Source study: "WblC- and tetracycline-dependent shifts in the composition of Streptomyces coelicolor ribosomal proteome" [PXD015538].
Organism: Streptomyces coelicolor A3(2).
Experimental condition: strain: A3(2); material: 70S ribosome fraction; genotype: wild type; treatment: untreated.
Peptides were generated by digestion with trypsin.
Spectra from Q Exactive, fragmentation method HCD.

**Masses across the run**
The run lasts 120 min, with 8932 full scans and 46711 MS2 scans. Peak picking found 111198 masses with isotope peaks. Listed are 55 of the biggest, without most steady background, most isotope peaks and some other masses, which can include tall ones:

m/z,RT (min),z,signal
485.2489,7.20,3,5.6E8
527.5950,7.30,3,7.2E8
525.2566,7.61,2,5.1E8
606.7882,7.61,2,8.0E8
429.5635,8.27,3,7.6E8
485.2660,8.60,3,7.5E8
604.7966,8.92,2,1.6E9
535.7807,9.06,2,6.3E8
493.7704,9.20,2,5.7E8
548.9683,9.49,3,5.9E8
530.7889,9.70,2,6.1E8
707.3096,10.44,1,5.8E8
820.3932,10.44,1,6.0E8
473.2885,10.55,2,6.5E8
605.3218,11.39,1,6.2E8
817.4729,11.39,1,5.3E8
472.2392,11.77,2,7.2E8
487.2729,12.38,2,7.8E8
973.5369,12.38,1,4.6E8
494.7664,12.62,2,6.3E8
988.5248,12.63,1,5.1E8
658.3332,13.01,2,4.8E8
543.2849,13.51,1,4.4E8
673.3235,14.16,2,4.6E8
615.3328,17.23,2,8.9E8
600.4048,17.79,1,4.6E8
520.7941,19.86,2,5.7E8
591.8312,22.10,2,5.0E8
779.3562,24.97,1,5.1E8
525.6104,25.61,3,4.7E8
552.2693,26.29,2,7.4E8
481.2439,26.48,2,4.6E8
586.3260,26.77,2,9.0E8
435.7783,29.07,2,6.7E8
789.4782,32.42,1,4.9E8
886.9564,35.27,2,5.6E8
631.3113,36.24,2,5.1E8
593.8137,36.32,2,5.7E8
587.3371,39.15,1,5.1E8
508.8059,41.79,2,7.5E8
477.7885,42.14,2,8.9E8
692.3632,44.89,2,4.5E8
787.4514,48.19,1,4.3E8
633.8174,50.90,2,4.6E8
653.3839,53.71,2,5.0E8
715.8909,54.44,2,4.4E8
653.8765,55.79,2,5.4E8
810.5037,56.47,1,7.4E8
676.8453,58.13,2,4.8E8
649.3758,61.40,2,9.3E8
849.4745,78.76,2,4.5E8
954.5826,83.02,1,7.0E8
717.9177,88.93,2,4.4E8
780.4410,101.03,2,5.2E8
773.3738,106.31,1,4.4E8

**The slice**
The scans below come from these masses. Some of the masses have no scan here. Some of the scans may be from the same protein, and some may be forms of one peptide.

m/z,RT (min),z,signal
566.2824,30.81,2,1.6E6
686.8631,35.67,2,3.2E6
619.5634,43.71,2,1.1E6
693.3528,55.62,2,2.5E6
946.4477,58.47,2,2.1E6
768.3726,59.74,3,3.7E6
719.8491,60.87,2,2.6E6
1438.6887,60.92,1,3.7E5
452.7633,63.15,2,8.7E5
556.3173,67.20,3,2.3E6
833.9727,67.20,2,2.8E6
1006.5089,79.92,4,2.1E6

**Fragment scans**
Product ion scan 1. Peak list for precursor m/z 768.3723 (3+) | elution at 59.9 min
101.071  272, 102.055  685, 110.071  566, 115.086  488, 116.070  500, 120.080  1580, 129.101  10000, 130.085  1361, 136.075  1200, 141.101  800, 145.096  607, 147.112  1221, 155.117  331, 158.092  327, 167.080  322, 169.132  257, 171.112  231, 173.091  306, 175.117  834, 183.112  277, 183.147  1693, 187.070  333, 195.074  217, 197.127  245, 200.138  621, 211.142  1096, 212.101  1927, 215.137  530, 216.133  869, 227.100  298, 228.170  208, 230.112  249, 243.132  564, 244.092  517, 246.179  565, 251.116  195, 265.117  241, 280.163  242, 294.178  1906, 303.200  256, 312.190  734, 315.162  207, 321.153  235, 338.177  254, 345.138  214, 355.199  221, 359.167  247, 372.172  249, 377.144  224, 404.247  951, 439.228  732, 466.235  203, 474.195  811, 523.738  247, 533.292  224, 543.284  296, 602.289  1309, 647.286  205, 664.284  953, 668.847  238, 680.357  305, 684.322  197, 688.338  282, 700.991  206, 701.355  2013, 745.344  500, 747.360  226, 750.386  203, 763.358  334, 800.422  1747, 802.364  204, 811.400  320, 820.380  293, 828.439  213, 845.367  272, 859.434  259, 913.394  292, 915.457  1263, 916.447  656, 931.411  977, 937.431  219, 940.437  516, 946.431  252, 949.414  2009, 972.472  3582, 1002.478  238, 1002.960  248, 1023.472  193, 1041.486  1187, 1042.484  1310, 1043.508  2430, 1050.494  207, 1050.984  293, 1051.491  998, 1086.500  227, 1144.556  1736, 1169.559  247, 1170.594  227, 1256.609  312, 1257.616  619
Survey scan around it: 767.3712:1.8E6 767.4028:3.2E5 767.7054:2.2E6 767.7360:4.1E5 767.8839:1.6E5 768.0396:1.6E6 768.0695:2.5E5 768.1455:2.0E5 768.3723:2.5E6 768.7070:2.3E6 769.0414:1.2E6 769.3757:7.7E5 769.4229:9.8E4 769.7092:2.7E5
Proposed sequence: EGVKFSDGEPLTAGDVVYTYR (0.99)
Protein: Substrate binding protein (SCO6451, Q9ZBG2)
Assigned peaks:
  102.055 a1+
  120.080 Imm-F
  136.075 Imm-Y
  158.092 y1-NH3+
  175.117 y1+
  187.070 b2+
  212.101 internal TAG-H2O
  230.112 internal TAG
  244.092 internal AGD
  294.178 internal PLT-H2O
  312.190 internal PLT
  321.153 y2-NH3+
  338.177 y2+
  345.138 internal TAGD
  439.228 y3+
  523.738 b10++
  543.284 b5-H2O+
  602.289 y4+
  668.847 y12-H2O++
  684.322 y5-NH3+
  701.355 y5+
  745.344 b7-H2O+
  763.358 b7+
  800.422 y6+
  802.364 b8-H2O+
  820.380 b8+
  915.457 y7+
  931.411 b9-H2O+
  949.414 b9+
  972.472 y8+
  1043.508 y9+
  1144.556 y10+

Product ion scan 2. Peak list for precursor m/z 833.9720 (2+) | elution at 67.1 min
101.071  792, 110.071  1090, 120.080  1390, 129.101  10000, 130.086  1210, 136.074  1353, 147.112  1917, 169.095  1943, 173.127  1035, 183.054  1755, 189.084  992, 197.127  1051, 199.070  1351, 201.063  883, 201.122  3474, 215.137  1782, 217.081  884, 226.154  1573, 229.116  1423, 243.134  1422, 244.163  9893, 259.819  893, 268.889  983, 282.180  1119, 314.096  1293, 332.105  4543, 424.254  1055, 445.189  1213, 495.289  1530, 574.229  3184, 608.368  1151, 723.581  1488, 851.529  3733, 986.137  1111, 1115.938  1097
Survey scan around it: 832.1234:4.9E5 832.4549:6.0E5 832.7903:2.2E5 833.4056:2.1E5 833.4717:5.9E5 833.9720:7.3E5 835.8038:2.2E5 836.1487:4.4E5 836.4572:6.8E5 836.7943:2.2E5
Proposed sequence: DTDLELKPALAAALPK at M+1 (0.90)
Protein: Substrate binding protein (SCO6451, Q9ZBG2)
Assigned peaks:
  129.101 y1-H2O+
  130.086 y1-NH3+
  147.112 y1+
  169.095 internal PA
  189.084 a2+
  199.070 b2-H2O+
  201.122 internal DL-CO
  215.137 internal LE-CO
  217.081 b2+
  226.154 y2-H2O+
  229.116 internal DL
  243.134 internal LE
  244.163 y2+
  282.180 internal PAL
  314.096 b3-H2O+
  332.105 b3+
  424.254 internal PALAA
  445.189 b4+
  495.289 internal PALAAA
  574.229 b5+
  851.529 y9+

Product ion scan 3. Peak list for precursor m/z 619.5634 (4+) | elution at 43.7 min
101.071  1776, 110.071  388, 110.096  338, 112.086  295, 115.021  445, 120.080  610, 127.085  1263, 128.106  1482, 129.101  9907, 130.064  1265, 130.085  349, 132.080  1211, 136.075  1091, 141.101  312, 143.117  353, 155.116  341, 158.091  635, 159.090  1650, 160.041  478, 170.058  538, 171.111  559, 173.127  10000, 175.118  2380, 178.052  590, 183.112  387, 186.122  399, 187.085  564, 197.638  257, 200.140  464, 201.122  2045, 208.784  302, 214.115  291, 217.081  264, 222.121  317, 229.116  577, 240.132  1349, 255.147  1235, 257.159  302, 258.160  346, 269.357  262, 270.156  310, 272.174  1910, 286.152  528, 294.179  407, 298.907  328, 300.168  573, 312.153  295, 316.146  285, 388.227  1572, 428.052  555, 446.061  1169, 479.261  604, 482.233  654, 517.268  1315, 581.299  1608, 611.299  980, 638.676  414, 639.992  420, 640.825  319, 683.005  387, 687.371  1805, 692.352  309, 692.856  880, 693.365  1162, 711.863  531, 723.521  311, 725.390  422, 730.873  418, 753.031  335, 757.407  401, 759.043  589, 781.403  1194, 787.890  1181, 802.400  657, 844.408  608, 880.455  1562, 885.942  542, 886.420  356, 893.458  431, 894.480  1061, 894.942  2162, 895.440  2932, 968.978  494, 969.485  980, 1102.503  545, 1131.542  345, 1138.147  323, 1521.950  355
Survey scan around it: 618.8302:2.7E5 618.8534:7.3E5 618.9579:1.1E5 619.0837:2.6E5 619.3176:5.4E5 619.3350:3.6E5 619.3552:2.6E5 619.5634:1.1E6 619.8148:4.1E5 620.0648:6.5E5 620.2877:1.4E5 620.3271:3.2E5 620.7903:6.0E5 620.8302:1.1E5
Proposed sequence: TVLDEKTNNTARSELDAVENVR at M+1 (0.75); or TVLDEKTNN(deam)TARSELDAVENVR (0.10)
The 1 Da shift has two readings: isotope or deamidation.
Protein: Substrate binding protein (SCO6451, Q9ZBG2)
Assigned peaks, taking the likeliest candidate:
  112.086 Imm-R-NH3
  158.091 y1-NH3+
  173.127 a2+
  175.118 y1+
  183.112 b2-H2O+
  201.122 b2+
  257.159 y2-NH3+
  388.227 y3+
  517.268 y4+
  687.371 y6+
  802.400 y7+
  844.408 y15++
  885.942 y16-H2O++
  886.420 y16-NH3++
  894.942 y16++
  895.440 y16++ isotope
  1131.542 y10+

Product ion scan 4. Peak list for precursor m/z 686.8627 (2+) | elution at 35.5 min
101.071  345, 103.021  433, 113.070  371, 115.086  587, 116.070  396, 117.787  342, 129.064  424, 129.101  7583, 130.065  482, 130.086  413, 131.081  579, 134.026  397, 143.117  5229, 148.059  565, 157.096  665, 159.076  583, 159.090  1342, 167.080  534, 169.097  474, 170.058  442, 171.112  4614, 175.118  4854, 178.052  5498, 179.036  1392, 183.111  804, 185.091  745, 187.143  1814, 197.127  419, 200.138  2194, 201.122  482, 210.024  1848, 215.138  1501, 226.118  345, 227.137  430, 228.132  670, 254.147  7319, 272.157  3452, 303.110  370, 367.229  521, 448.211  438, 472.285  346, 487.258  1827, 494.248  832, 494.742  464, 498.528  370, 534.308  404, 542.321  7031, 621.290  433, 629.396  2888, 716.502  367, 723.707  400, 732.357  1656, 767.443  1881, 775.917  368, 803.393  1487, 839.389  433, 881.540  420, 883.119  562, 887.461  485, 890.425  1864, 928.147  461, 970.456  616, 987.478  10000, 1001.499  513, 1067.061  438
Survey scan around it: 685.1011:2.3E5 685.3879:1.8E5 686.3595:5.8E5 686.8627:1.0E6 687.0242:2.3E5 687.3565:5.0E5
Proposed sequence: AVTLPSAGQVTGDR at M+1 (0.99)
Protein: Substrate binding protein (SCO6451, Q9ZBG2)
Assigned peaks:
  101.071 Imm-Q
  129.064 internal AG
  131.081 internal SA-CO
  143.117 a2+
  157.096 internal PS-CO
  159.076 internal SA
  167.080 internal PS-H2O
  171.112 b2+
  175.118 y1+
  183.111 internal VT-H2O
  185.091 internal PS
  187.143 internal TL-CO
  197.127 internal TL-H2O
  200.138 internal QV-CO
  201.122 internal VT
  215.138 internal TL
  228.132 internal QV
  254.147 b3-H2O+
  272.157 b3+
  367.229 b4-H2O+
  448.211 y4+
  732.357 y7+
  803.393 y8+
  890.425 y9+
  970.456 y10-NH3+
  987.478 y10+

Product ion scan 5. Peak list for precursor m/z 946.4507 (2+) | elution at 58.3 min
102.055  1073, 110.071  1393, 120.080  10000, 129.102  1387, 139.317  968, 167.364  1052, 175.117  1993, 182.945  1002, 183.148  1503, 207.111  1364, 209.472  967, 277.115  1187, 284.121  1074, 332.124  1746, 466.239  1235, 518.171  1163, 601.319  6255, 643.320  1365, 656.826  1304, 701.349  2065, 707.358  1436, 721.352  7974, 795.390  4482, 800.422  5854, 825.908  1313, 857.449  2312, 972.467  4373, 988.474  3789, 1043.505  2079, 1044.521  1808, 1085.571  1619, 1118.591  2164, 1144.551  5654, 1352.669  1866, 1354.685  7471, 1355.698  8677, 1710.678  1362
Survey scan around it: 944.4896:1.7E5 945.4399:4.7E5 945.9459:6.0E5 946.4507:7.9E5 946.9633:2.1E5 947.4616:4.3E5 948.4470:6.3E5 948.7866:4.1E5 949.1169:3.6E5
Proposed sequence: FSDGEPLTAGDVVYTYR at M+2 (0.90)
Protein: Substrate binding protein (SCO6451, Q9ZBG2)
Assigned peaks:
  102.055 Imm-E
  120.080 Imm-F
  175.117 y1+
  207.111 a2+
  284.121 internal GEP
  332.124 b3-H2O+
  701.349 y5+
  800.422 y6+
  972.467 y8+
  1043.505 y9+
  1144.551 y10+
  1354.685 y12+
  1355.698 y12+ isotope

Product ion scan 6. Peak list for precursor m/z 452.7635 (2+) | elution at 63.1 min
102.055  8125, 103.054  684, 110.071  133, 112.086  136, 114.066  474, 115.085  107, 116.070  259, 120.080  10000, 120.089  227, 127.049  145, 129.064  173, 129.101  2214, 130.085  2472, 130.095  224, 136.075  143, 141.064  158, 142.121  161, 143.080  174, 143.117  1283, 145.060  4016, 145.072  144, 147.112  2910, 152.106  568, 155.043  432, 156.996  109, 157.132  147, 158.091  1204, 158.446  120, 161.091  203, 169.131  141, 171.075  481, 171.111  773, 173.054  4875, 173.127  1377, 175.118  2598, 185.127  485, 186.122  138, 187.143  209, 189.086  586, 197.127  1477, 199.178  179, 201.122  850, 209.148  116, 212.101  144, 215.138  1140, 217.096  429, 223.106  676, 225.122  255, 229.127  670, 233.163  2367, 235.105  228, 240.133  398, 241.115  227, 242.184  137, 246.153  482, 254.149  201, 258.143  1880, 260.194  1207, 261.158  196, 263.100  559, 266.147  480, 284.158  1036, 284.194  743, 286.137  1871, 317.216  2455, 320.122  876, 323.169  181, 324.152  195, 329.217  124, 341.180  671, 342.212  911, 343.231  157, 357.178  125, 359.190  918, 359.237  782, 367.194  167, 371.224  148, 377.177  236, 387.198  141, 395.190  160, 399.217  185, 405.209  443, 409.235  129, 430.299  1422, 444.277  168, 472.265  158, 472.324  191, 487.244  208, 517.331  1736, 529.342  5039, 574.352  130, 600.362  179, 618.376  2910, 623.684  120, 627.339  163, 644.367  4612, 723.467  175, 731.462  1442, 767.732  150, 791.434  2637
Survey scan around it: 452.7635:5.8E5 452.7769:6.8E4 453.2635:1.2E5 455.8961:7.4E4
Proposed sequence: IFDGLLAR (0.99)
Protein: Substrate binding protein (SCO6451, Q9ZBG2)
Assigned peaks:
  112.086 Imm-R-NH3
  120.080 Imm-F
  158.091 y1-NH3+
  175.118 y1+
  229.127 y2-NH3+
  233.163 a2+
  246.153 y2+
  261.158 b2+
  284.194 internal GLL
  286.137 internal DGL
  320.122 internal FDG
  342.212 y3-NH3+
  359.237 y3+
  399.217 internal DGLL
  472.324 y4+
  529.342 y5+
  627.339 y6-NH3+
  644.367 y6+
  791.434 y7+

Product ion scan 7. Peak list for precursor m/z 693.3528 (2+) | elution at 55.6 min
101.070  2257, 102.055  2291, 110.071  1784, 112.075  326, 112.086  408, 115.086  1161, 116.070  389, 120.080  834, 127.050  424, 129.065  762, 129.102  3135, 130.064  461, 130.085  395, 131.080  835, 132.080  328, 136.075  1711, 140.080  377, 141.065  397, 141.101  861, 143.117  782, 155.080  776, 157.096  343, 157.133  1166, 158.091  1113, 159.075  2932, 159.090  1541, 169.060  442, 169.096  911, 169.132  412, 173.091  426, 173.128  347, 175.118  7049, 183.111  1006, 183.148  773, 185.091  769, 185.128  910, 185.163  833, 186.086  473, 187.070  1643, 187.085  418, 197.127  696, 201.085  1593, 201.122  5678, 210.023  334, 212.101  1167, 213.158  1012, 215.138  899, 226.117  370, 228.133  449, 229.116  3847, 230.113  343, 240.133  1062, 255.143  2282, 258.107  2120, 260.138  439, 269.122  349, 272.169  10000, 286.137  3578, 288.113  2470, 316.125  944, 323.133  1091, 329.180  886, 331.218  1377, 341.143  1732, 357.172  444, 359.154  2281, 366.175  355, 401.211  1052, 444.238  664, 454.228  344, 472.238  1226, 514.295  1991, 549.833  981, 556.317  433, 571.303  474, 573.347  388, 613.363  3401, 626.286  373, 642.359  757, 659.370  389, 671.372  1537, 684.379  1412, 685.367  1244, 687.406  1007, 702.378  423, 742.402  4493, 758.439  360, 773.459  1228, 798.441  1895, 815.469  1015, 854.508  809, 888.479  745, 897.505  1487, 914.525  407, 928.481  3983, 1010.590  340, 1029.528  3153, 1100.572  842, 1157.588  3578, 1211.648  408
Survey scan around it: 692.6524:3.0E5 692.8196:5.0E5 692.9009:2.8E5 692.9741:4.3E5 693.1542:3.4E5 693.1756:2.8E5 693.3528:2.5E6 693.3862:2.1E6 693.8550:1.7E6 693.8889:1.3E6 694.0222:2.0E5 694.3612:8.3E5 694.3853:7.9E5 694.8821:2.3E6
Proposed sequence: VEGATWEVIEPR (0.99)
Protein: Substrate binding protein (SCO6451, Q9ZBG2)
Assigned peaks:
  101.070 internal GA-CO
  102.055 Imm-E
  112.086 Imm-R-NH3
  129.065 internal GA
  155.080 internal AT-H2O
  158.091 y1-NH3+
  159.090 Imm-W
  169.060 internal EG-H2O
  173.091 internal AT
  175.118 y1+
  185.163 internal VI-CO
  187.070 internal EG
  201.122 a2+
  212.101 internal GAT-H2O
  213.158 internal VI
  229.116 b2+
  230.113 internal GAT
  255.143 y2-NH3+
  258.107 internal EGA
  272.169 y2+
  286.137 b3+
  316.125 internal WE
  329.180 a4+
  357.172 b4+
  401.211 y3+
  514.295 y4+
  613.363 y5+
  626.286 b6-H2O+
  742.402 y6+
  928.481 y7+
  1029.528 y8+
  1100.572 y9+
  1157.588 y10+
Apparently also in the isolation window: TGEALVIELERR, 2+, precursor 693.39. Ions: b2+ 159.075, y2+ 331.218, b4+ 359.154, b5+ 472.238, b6+ 571.303, y6+ 815.469, b11+ 1211.648

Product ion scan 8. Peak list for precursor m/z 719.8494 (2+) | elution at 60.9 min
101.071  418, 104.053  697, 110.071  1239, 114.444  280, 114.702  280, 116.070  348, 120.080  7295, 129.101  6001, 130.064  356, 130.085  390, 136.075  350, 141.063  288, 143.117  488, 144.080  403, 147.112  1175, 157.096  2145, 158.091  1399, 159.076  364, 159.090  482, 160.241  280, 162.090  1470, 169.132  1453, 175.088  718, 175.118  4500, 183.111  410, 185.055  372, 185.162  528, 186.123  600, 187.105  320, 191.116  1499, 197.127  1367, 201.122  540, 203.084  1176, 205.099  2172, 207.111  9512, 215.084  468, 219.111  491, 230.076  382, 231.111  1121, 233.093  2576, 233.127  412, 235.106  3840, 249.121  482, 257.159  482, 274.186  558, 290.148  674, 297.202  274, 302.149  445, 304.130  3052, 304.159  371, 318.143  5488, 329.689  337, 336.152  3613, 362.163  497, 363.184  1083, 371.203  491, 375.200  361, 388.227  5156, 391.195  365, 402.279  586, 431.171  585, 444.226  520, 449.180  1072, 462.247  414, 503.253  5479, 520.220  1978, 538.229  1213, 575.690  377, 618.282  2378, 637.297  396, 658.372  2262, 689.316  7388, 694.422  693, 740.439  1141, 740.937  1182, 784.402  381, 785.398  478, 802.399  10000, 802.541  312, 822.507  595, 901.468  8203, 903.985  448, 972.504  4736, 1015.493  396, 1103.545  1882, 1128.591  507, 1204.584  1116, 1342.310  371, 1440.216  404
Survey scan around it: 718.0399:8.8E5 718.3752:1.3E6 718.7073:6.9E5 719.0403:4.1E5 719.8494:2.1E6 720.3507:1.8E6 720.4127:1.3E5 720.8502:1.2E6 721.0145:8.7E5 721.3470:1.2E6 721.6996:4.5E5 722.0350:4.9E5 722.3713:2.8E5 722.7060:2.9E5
Proposed sequence: SFTMAVIADDNVR (0.99)
Protein: Substrate binding protein (SCO6451, Q9ZBG2)
Assigned peaks:
  104.053 Imm-M
  120.080 Imm-F
  158.091 y1-NH3+
  175.088 internal MA-CO
  175.118 y1+
  203.084 internal MA
  205.099 internal TM-CO
  207.111 a2+
  215.084 internal TM-H2O
  230.076 internal DN
  231.111 internal FT-H2O
  233.093 internal TM
  235.106 b2+
  249.121 internal FT
  257.159 y2-NH3+
  274.186 y2+
  302.149 internal MAV
  304.130 internal TMA
  318.143 b3-H2O+
  336.152 b3+
  371.203 y3-NH3+
  388.227 y3+
  449.180 b4-H2O+
  503.253 y4+
  520.220 b5-H2O+
  538.229 b5+
  618.282 y5+
  637.297 b6+
  689.316 y6+
  802.399 y7+
  901.468 y8+
  972.504 y9+
  1103.545 y10+
  1204.584 y11+

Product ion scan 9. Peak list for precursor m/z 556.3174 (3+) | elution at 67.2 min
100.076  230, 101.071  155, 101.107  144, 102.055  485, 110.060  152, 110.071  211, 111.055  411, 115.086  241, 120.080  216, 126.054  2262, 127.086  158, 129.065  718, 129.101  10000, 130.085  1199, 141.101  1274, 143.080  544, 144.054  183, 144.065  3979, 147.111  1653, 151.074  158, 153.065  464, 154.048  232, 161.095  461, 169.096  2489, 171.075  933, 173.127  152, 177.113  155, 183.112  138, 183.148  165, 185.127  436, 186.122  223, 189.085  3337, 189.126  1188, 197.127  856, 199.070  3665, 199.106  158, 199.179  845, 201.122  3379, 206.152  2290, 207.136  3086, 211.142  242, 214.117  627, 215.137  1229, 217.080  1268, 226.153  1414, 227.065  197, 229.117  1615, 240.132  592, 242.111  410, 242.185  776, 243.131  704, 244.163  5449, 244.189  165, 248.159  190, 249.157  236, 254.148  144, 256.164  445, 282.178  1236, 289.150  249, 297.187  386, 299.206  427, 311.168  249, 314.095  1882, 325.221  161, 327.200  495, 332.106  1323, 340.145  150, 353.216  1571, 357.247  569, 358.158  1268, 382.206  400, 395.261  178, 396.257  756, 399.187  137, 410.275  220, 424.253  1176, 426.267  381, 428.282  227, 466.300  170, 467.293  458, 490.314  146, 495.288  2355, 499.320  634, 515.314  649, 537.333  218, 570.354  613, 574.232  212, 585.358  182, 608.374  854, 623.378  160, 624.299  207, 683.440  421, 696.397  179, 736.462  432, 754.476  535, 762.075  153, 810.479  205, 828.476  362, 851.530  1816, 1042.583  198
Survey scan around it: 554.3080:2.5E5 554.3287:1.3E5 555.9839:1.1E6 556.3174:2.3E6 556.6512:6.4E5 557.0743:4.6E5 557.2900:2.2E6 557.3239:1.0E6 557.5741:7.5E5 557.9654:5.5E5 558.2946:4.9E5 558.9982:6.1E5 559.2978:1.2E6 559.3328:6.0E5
Proposed sequence: DTDLELKPALAAALPK at M+1 (0.99)
Protein: Substrate binding protein (SCO6451, Q9ZBG2)
Assigned peaks:
  101.107 Imm-K
  102.055 Imm-E
  129.101 y1-H2O+
  130.085 y1-NH3+
  147.111 y1+
  189.085 a2+
  199.070 b2-H2O+
  214.117 internal AAA
  217.080 b2+
  226.153 y2-H2O+
  244.163 y2+
  256.164 internal ALA
  282.178 internal PAL
  297.187 internal KPA
  314.095 b3-H2O+
  327.200 internal ALAA
  332.106 b3+
  340.145 internal DLE-H2O
  353.216 internal PALA
  357.247 y3+
  358.158 internal DLE
  410.275 y4-H2O+
  424.253 internal PALAA
  426.267 y9++
  428.282 y4+
  490.314 y10++
  495.288 internal PALAAA
  499.320 y5+
  570.354 y6+
  574.232 b5+
  683.440 y7+
  754.476 y8+
  851.530 y9+

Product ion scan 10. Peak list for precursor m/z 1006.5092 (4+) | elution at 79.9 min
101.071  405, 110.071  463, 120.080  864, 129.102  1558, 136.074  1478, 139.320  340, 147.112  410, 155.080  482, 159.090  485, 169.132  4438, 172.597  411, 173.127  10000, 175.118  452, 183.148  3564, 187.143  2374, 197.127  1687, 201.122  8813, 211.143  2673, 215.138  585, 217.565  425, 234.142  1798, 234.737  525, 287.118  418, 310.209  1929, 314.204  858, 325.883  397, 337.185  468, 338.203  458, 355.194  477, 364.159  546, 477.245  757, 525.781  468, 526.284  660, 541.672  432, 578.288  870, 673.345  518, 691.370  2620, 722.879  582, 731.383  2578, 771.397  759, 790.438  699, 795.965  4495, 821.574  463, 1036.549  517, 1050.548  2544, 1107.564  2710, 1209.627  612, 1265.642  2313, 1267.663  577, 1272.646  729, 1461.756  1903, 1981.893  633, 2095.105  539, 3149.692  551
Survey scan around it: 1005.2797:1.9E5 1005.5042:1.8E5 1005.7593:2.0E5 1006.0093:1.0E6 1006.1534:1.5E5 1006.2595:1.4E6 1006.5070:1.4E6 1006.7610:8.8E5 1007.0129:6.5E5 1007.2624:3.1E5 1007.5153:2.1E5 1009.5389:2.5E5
Proposed sequence: TVLPIVPEHVAGKQDPNTGDFNTEPVGTGPYVLTGWSK at M+2 (0.75); or TVLPIVPEHVAGKQDPN(deam)TGDFNTEPVGTGPYVLTGWSK at M+1 (0.05); or TVLPIVPEHVAGKQDPNTGDFN(deam)TEPVGTGPYVLTGWSK at M+1 (0.05)
The 1 Da shift has two readings: isotope or deamidation.
Protein: Substrate binding protein (SCO6451, Q9ZBG2)
Assigned peaks, taking the likeliest candidate:
  101.071 Imm-Q
  110.071 Imm-H
  120.080 Imm-F
  129.102 y1-H2O+
  136.074 Imm-Y
  147.112 y1+
  155.080 internal GP
  159.090 Imm-W
  169.132 internal VP-CO
  173.127 a2+
  183.148 internal LP-CO
  187.143 internal LT-CO
  197.127 internal VP
  201.122 b2+
  211.143 internal LP
  215.138 internal LT
  234.142 y2+
  310.209 internal VLP
  314.204 b3+
  337.185 y6-H2O++
  355.194 internal PVGT
  364.159 internal PEH
  477.245 y4+
  525.781 y9++
  526.284 y9++ isotope
  578.288 y5+
  691.370 y6+
  722.879 y14-NH3++
  731.383 y14++
  790.438 y7+
  1050.548 y9+
  1107.564 y10+
  1265.642 y12+
  1461.756 y14+

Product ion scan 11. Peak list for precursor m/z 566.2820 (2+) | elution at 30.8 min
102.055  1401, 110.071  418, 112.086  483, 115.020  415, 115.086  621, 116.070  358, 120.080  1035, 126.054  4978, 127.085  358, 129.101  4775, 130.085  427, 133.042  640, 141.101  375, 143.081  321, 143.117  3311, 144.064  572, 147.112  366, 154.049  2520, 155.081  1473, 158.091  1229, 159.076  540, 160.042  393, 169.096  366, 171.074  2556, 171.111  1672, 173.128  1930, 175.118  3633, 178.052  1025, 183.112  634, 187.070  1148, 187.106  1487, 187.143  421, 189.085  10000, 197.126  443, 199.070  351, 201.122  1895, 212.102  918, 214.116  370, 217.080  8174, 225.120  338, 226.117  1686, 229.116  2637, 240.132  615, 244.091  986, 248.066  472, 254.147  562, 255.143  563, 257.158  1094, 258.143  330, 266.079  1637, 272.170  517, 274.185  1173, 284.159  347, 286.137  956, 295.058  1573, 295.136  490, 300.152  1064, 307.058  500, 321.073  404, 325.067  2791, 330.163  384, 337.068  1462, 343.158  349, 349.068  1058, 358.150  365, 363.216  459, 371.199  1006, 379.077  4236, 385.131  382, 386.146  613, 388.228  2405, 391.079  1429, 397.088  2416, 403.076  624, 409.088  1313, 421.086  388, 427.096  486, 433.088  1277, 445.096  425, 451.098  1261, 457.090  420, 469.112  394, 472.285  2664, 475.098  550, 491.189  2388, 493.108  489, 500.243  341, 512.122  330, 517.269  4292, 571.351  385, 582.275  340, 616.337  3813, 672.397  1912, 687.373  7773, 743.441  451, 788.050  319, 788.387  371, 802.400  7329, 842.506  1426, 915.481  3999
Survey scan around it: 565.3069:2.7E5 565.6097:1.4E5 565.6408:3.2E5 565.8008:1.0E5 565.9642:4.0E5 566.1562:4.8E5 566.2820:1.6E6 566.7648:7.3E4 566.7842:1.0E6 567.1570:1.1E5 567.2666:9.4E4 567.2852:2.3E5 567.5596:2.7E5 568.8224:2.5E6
Proposed sequence: SELDAVENVR (0.99)
Protein: Substrate binding protein (SCO6451, Q9ZBG2)
Assigned peaks:
  102.055 Imm-E
  112.086 Imm-R-NH3
  158.091 y1-NH3+
  175.118 y1+
  189.085 a2+
  199.070 b2-H2O+
  217.080 b2+
  257.158 y2-NH3+
  274.185 y2+
  286.137 internal DAV
  300.152 internal LDA
  330.163 b3+
  343.158 internal VEN
  371.199 y3-NH3+
  388.228 y3+
  500.243 y4-NH3+
  517.269 y4+
  616.337 y5+
  687.373 y6+
  802.400 y7+
  915.481 y8+

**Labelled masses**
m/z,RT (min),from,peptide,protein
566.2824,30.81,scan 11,SELDAVENVR,Substrate binding protein (Q9ZBG2)
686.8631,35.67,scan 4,AVTLPSAGQVTGDR at M+1,Substrate binding protein (Q9ZBG2)
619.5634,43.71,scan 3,TVLDEKTNNTARSELDAVENVR at M+1 (uncertain),Substrate binding protein (Q9ZBG2)
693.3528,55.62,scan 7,VEGATWEVIEPR,Substrate binding protein (Q9ZBG2)
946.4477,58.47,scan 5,FSDGEPLTAGDVVYTYR at M+2,Substrate binding protein (Q9ZBG2)
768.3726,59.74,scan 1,EGVKFSDGEPLTAGDVVYTYR,Substrate binding protein (Q9ZBG2)
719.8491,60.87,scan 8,SFTMAVIADDNVR,Substrate binding protein (Q9ZBG2)
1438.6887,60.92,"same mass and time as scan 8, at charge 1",SFTMAVIADDNVR,Substrate binding protein (Q9ZBG2)
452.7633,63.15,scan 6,IFDGLLAR,Substrate binding protein (Q9ZBG2)
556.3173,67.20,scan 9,DTDLELKPALAAALPK at M+1,Substrate binding protein (Q9ZBG2)
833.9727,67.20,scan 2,DTDLELKPALAAALPK at M+1,Substrate binding protein (Q9ZBG2)
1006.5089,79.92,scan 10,TVLPIVPEHVAGKQDPNTGDFNTEPVGTGPYVLTGWSK at M+2 (uncertain),Substrate binding protein (Q9ZBG2)

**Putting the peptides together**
- Scans 1, 2, 3, 4, 5, 6, 7, 8, 9, 10 and 11: 10 peptides of Substrate binding protein (SCO6451, Q9ZBG2). These scans cover residues 77-100, 114-156, 178-215, 236-248, 288-301 and 409-420 of its 542 residues.